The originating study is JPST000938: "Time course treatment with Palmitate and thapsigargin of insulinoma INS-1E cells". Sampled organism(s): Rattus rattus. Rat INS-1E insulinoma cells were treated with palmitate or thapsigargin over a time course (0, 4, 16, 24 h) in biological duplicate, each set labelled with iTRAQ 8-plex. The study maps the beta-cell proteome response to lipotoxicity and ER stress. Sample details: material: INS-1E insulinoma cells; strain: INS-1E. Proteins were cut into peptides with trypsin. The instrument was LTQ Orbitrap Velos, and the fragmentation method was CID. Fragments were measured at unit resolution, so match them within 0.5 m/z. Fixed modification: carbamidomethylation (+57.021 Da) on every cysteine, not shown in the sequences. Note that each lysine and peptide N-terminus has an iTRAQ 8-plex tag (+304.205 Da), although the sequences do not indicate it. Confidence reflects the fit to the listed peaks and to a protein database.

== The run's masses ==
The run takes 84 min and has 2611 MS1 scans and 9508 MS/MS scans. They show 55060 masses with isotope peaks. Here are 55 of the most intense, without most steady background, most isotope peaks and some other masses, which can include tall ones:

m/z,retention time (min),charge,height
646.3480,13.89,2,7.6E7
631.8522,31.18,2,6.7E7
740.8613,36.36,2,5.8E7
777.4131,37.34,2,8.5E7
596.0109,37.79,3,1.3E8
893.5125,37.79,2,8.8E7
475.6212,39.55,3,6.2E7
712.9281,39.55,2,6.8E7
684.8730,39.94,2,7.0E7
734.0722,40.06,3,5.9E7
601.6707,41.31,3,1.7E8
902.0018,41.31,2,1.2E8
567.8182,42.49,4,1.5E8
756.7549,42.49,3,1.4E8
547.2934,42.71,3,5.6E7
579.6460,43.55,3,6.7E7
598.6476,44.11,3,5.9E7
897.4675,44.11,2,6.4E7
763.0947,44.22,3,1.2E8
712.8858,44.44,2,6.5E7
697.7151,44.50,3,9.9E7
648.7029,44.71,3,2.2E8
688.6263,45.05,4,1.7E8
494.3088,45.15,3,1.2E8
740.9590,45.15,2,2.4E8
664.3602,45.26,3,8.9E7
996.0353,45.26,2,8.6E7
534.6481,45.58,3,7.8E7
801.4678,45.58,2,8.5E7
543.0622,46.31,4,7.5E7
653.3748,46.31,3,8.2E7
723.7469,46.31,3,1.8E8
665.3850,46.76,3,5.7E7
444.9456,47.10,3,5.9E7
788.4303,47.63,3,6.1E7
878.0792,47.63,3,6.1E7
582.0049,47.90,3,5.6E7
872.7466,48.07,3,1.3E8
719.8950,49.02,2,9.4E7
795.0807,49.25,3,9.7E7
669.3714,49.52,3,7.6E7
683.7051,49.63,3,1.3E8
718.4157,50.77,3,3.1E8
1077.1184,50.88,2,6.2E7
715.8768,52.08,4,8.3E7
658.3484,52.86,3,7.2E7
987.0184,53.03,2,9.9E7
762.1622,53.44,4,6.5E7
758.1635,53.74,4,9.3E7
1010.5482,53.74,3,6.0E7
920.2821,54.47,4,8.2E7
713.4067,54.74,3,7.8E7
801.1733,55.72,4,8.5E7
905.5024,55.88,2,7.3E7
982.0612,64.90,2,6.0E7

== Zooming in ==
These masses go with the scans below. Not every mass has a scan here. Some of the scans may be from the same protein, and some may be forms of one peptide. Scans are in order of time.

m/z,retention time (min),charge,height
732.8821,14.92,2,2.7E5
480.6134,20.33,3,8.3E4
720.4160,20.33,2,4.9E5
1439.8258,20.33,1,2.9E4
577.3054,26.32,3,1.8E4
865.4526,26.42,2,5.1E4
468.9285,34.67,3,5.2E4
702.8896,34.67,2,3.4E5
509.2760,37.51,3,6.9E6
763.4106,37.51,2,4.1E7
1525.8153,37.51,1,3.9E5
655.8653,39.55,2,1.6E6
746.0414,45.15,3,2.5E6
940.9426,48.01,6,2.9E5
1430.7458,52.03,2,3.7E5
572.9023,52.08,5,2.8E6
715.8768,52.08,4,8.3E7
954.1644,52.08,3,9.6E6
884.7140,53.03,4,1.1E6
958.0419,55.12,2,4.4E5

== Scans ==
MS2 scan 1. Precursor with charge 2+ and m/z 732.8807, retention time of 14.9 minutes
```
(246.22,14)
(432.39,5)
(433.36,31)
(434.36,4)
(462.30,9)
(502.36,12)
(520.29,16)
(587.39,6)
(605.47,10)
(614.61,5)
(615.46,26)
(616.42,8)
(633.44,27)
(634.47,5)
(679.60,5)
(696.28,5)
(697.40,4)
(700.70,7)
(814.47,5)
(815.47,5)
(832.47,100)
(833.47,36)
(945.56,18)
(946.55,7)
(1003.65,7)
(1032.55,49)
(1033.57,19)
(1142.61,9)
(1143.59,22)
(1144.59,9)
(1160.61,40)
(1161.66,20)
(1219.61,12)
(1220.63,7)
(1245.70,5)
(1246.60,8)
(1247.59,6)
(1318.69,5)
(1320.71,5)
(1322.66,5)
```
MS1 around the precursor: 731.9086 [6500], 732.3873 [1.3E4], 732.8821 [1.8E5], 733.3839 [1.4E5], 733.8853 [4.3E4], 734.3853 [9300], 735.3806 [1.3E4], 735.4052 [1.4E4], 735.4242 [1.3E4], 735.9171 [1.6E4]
Fragment matches:
y8: 832.47
y10: 1032.55
y8 M+1: 833.47
b1: 433.36
b3: 633.44
b3-H2O: 615.46
y10 M+1: 1033.57
y9: 945.56
b2: 520.29
y2: 246.22
b2-H2O: 502.36
b9: 1219.61
a3: 605.47
y4: 462.30
y9 M+1: 946.55
b7: 1003.65
b9 M+1: 1220.63
b3 M+1: 634.47
y8-H2O: 814.47
b1 M+1: 434.36
What it could be:
* QSLPGSESEAR (0.99)
Protein: Phosphatidylinositol glycan anchor biosynthesis, class O (Pigo, A0ABK0LN10, Rattus norvegicus)

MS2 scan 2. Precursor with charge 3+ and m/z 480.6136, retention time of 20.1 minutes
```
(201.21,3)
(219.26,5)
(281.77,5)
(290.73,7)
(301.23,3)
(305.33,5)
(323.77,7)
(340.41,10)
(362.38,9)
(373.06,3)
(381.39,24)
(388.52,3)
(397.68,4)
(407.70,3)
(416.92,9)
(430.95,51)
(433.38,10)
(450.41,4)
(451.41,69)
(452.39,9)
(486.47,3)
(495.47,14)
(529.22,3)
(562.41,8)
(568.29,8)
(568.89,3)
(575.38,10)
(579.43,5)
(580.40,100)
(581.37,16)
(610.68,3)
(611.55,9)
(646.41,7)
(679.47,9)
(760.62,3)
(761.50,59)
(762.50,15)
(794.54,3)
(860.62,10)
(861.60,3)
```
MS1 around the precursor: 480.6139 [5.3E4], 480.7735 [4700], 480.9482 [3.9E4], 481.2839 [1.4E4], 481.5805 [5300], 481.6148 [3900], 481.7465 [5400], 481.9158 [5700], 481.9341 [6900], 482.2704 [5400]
Fragment matches:
y2: 580.40
y1: 451.41
b5: 761.50
b6 2+: 430.95
b5 2+: 381.39
y2 M+1: 581.37
b5 M+1: 762.50
b7 2+: 495.47
b6: 860.62
y3 2+: 340.41
b3: 575.38
b1: 362.38
y3: 679.47
y1 M+1: 452.39
y2-H2O: 562.41
b4: 646.41
y2 2+: 290.73
b4 2+: 323.77
y4: 794.54
b6 M+1: 861.60
b7-H2O 2+: 486.47
What it could be:
* GVNADVEK (0.98)
Protein: DnaJ homolog subfamily C member 3 (Dnajc3, Q9R0T3, Rattus norvegicus)

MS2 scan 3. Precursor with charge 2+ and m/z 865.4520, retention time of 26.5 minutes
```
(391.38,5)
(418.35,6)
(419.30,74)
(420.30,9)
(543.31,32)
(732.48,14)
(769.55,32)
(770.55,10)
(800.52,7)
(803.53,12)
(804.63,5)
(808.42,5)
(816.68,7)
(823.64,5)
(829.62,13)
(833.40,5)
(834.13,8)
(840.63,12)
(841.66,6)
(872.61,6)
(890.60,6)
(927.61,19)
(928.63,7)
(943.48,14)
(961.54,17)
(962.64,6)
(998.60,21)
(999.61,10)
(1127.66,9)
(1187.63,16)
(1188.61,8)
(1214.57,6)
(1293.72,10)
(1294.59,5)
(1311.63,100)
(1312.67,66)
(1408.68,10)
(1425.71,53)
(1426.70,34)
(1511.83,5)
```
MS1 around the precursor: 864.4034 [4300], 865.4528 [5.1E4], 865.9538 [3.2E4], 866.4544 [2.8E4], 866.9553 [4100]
Fragment matches:
y13: 1311.63
b1: 419.30
y13 M+1: 1312.67
y7: 769.55
y5: 543.31
y10: 998.60
y9: 927.61
b7: 961.54
b9: 1187.63
b7-H2O: 943.48
b4: 732.48
b5: 803.53
y8: 840.63
y13-H2O: 1293.72
y7 M+1: 770.55
y10 M+1: 999.61
y11: 1127.66
b1 M+1: 420.30
b9 M+1: 1188.61
y9 M+1: 928.63
b6: 890.60
y8 M+1: 841.66
b7 M+1: 962.64
b6-H2O: 872.61
y12: 1214.57
a1: 391.38
b5 M+1: 804.63
y13-H2O M+1: 1294.59
y8-NH3: 823.64
What it could be:
* NPSEASAPEPIASR (0.99)
Protein: Citron rho-interacting kinase (Cit, E9PSL7, Rattus norvegicus)

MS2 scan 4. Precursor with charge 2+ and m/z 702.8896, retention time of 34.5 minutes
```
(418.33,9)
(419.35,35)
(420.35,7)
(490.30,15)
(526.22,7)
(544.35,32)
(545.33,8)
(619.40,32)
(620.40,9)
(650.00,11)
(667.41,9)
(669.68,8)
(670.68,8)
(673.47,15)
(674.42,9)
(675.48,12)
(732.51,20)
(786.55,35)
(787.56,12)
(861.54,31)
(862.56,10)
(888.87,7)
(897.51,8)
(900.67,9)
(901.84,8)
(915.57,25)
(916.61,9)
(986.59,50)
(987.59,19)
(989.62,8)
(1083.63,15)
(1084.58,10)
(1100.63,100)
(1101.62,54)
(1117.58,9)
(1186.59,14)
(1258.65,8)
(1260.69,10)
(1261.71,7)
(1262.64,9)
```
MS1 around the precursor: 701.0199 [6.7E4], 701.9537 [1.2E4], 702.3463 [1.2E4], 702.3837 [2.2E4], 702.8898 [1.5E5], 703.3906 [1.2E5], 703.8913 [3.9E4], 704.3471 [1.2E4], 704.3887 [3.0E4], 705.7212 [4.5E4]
Fragment matches:
b7-NH3: 1100.63
b7-NH3 M+1: 1101.62
y8: 986.59
y6: 786.55
b1: 419.35
b3: 619.40
y4: 544.35
b5: 861.54
y7: 915.57
b4: 732.51
y8 M+1: 987.59
b2: 490.30
y5: 673.47
y6 M+1: 787.56
b5 M+1: 862.56
y7 M+1: 916.61
b3 M+1: 620.40
b7: 1117.58
y7-H2O: 897.51
b6: 989.62
y4 M+1: 545.33
b1 M+1: 420.35
What it could be:
* NAELEQQLR (0.99)
Protein: Homer protein homolog 3 (Homer3, Q9Z2X5, Rattus norvegicus)

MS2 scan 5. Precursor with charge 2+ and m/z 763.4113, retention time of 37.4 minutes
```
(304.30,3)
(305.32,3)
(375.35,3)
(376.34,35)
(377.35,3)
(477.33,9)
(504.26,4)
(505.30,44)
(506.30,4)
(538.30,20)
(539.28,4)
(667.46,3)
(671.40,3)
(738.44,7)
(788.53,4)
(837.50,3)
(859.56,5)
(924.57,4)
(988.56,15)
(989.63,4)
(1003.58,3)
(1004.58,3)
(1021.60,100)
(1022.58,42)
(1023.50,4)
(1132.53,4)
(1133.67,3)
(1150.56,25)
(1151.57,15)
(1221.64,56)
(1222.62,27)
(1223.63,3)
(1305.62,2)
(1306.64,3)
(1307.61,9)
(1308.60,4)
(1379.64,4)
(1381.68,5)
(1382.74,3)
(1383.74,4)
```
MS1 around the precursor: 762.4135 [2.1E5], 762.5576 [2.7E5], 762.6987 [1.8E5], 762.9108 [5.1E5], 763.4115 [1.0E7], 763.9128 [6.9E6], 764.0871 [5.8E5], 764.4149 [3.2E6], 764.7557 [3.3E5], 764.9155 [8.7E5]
Fragment matches:
y9: 1021.60
b2: 505.30
y9 M+1: 1022.58
b1: 376.34
y10: 1150.56
y4: 538.30
b7: 988.56
a2: 477.33
y6: 738.44
b6: 859.56
y10-H2O: 1132.53
b2 M+1: 506.30
b7 M+1: 989.63
b5: 788.53
y4 M+1: 539.28
y8: 924.57
y3: 375.35
y9-H2O: 1003.58
y7: 837.50
b1 M+1: 377.35
b4-H2O: 671.40
y5: 667.46
What it could be:
* AEPSVAEYTVR (0.99)
Protein: DnaJ homolog subfamily C member 3 (Dnajc3, Q9R0T3, Rattus norvegicus)

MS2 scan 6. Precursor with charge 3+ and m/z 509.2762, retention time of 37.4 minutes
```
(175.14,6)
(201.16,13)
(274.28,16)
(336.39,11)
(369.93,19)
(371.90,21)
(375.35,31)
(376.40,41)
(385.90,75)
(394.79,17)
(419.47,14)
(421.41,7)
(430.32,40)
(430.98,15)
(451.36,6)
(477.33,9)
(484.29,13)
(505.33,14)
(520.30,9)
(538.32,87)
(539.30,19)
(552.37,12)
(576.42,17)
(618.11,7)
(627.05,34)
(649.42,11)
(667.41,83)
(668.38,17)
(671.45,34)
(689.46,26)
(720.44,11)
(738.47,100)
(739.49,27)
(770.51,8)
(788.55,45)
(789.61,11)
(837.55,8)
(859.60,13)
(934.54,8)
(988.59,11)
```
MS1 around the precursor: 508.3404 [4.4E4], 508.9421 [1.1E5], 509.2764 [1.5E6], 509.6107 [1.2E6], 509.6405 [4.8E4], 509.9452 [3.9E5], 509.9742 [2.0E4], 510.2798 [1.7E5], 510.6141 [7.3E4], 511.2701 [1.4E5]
The same neutral mass as scan 5, at another charge and at about the same time. The peaks in common include that scan's b5, b6, b7, y3, y4, y5, y6 and y7.
Fragment matches:
y6: 738.47
y4: 538.32
y5: 667.41
b5-H2O 2+: 385.90
b5: 788.55
b1: 376.40
b6 2+: 430.32
b4-H2O: 671.45
b9 2+: 627.05
y3: 375.35
y6 M+1: 739.49
b4: 689.46
y6 2+: 369.93
y4 M+1: 539.30
y5 M+1: 668.38
b5 2+: 394.79
y2: 274.28
y7 2+: 419.47
b2: 505.33
b6: 859.60
b7: 988.59
y6-H2O: 720.44
y5-H2O: 649.42
b5 M+1: 789.61
a2: 477.33
y4-H2O: 520.30
y7: 837.55
b5-H2O: 770.51
b9-H2O 2+: 618.11
b6-H2O 2+: 421.41
y1: 175.14
What it could be:
* AEPSVAEYTVR (0.99)
Protein: DnaJ homolog subfamily C member 3 (Dnajc3, Q9R0T3, Rattus norvegicus)

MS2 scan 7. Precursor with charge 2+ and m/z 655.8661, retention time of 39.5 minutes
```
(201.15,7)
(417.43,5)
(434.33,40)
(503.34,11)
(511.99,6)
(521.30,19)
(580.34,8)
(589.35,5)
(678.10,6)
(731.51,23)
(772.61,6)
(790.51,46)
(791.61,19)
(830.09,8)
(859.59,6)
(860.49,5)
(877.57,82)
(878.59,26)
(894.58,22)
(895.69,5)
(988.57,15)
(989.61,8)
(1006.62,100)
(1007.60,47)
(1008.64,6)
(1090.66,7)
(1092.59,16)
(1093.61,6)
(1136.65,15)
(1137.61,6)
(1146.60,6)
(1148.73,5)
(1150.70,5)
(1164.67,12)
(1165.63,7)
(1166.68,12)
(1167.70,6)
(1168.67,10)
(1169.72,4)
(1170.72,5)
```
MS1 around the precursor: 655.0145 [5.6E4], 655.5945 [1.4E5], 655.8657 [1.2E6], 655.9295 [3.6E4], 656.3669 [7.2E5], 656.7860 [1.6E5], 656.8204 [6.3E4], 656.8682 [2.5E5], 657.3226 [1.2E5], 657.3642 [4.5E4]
Fragment matches:
y7: 877.57
y6: 790.51
b1: 434.33
y7 M+1: 878.59
b4: 731.51
b5: 894.58
b2: 521.30
y6 M+1: 791.61
b7: 1136.65
b2-H2O: 503.34
y4: 580.34
y6-H2O: 772.61
b7 M+1: 1137.61
y7-H2O: 859.59
y3: 417.43
b5 M+1: 895.69
What it could be:
* ESPLYLER (0.99)
Protein: Beta-1,4-N-acetylgalactosaminyltransferase (B4galnt4, D4A750, Rattus norvegicus)

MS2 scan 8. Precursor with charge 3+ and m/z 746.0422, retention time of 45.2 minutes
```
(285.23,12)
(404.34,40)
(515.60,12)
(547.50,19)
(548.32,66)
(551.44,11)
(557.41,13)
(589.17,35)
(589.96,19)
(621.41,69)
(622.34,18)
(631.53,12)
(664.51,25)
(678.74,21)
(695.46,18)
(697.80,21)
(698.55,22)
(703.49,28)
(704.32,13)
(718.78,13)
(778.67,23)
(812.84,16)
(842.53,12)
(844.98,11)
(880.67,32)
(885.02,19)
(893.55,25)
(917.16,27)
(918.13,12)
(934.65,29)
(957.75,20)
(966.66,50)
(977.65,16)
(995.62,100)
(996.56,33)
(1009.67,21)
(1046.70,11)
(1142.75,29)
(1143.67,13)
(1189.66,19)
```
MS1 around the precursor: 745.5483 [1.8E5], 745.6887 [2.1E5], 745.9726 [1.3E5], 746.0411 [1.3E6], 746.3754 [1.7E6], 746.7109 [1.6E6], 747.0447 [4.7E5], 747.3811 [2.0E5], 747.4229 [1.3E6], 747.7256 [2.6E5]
Fragment matches:
b6: 995.62
y7 2+: 621.41
b1: 404.34
b6 M+1: 996.56
b5: 880.67
b7: 1142.75
y12 2+: 917.16
b12 2+: 893.55
b3: 664.51
b9 2+: 697.80
y5: 957.75
y3: 695.46
b6-H2O: 977.65
b7 M+1: 1143.67
b8-H2O 2+: 631.53
y4: 842.53
b11 2+: 844.98
b2: 551.44
What it could be:
* VFITDDFHDM[+15.9949]M[+15.9949]PK (0.99)
Protein: Endoplasmin (Hsp90b1, Q66HD0, Rattus norvegicus)

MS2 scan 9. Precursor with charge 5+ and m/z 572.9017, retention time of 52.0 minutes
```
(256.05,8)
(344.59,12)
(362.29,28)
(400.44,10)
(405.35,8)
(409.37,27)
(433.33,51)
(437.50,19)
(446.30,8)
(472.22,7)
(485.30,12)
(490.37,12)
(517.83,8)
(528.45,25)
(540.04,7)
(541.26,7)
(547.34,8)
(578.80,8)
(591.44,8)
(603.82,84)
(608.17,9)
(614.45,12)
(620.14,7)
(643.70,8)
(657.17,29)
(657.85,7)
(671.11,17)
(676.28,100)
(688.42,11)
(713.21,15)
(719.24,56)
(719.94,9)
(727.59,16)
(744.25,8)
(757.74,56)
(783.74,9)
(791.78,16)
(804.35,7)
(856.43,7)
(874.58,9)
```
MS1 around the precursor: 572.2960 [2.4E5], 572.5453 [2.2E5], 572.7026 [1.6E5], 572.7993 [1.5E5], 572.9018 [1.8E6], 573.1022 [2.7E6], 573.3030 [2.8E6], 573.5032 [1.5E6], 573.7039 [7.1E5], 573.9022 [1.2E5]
Fragment matches:
y17 3+: 676.28
y15 3+: 603.82
y19 3+: 757.74
y18 3+: 719.24
b2: 433.33
y16 3+: 657.17
b1: 362.29
y13 3+: 528.45
y11 2+: 671.11
y12 2+: 727.59
b3: 490.37
y10 2+: 614.45
b5-H2O: 688.42
y6 2+: 400.44
b7-H2O: 874.58
a2: 405.35
b4: 591.44
y9 2+: 578.80
b3-H2O: 472.22
What it could be:
* GAGTDEGCLIEILASRNPEEIRR (0.99)
Protein: Annexin A4 (Anxa4, P55260, Rattus norvegicus)

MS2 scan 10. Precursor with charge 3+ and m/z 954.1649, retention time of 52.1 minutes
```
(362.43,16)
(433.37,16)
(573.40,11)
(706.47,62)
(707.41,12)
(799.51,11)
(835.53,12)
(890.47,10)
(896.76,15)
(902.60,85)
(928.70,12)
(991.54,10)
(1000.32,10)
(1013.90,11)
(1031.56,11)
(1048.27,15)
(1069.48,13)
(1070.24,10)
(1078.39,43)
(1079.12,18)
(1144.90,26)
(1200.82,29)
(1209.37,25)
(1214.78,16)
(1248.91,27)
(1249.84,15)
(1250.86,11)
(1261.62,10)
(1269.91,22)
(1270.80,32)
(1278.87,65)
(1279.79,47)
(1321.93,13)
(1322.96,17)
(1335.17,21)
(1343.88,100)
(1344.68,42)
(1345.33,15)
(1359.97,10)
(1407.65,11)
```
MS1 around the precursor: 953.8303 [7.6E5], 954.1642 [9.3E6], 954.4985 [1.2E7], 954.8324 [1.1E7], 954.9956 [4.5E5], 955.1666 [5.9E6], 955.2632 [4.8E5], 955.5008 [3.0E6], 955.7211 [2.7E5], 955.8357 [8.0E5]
Fragment matches:
b22 2+: 1343.88
b10: 1278.87
b5: 706.47
b10 M+1: 1279.79
y18 2+: 1078.39
b19 2+: 1144.90
b20 2+: 1209.37
y21 2+: 1214.78
b1: 362.43
b2: 433.37
y8 or y18-H2O 2+: 1069.48
b5 M+1: 707.41
b6: 835.53
y6: 799.51
y17 2+: 1013.90
b17 2+: 1031.56
b11: 1407.65
y4: 573.40
What it could be:
* GAGTDEGCLIEILASRNPEEIRR (0.99)
Protein: Annexin A4 (Anxa4, P55260, Rattus norvegicus)

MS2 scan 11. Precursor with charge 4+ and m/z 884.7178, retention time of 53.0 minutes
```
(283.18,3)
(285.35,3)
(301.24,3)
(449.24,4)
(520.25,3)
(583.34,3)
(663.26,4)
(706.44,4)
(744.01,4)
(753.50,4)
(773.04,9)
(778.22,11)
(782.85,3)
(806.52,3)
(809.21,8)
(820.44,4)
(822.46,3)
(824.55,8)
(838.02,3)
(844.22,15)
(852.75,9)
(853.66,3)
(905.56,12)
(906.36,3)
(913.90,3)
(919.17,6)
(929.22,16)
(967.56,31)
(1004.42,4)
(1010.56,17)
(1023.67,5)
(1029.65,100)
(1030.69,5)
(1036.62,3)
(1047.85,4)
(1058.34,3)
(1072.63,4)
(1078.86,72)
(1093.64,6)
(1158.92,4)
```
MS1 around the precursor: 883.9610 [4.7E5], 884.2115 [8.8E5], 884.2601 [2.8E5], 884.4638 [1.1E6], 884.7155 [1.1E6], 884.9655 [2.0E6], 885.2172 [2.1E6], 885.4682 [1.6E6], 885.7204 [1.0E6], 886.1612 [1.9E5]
Fragment matches: -
What it could be: no peptide assigned

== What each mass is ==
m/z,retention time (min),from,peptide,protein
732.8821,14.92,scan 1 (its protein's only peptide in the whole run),QSLPGSESEAR,Pigo (rests on one peptide)
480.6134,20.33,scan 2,GVNADVEK,Dnajc3
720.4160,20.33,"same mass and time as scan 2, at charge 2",GVNADVEK,Dnajc3
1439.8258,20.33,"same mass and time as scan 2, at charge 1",GVNADVEK,Dnajc3
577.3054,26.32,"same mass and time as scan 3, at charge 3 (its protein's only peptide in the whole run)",NPSEASAPEPIASR,Cit (rests on one peptide)
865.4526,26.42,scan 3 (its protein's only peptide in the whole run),NPSEASAPEPIASR,Cit (rests on one peptide)
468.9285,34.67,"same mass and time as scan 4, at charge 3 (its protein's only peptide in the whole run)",NAELEQQLR,Homer3 (rests on one peptide)
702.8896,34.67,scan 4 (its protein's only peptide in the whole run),NAELEQQLR,Homer3 (rests on one peptide)
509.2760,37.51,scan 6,AEPSVAEYTVR,Dnajc3
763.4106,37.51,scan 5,AEPSVAEYTVR,Dnajc3
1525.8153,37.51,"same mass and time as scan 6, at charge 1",AEPSVAEYTVR,Dnajc3
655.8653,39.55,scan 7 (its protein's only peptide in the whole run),ESPLYLER,B4galnt4 (rests on one peptide)
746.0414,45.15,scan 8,VFITDDFHDM[+15.9949]M[+15.9949]PK,Hsp90b1
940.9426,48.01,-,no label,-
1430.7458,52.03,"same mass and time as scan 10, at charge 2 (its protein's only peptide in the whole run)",GAGTDEGCLIEILASRNPEEIRR,Anxa4 (rests on one peptide)
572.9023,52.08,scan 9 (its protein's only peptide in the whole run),GAGTDEGCLIEILASRNPEEIRR,Anxa4 (rests on one peptide)
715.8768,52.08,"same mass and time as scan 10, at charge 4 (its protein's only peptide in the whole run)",GAGTDEGCLIEILASRNPEEIRR,Anxa4 (rests on one peptide)
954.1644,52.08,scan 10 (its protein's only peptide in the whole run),GAGTDEGCLIEILASRNPEEIRR,Anxa4 (rests on one peptide)
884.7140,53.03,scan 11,no label,-
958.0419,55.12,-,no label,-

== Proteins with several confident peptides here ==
- Scans 2, 5 and 6: 2 peptides of DnaJ homolog subfamily C member 3 (Dnajc3, Q9R0T3, Rattus norvegicus). These scans cover residues 32-39 and 297-307 of its 504 residues.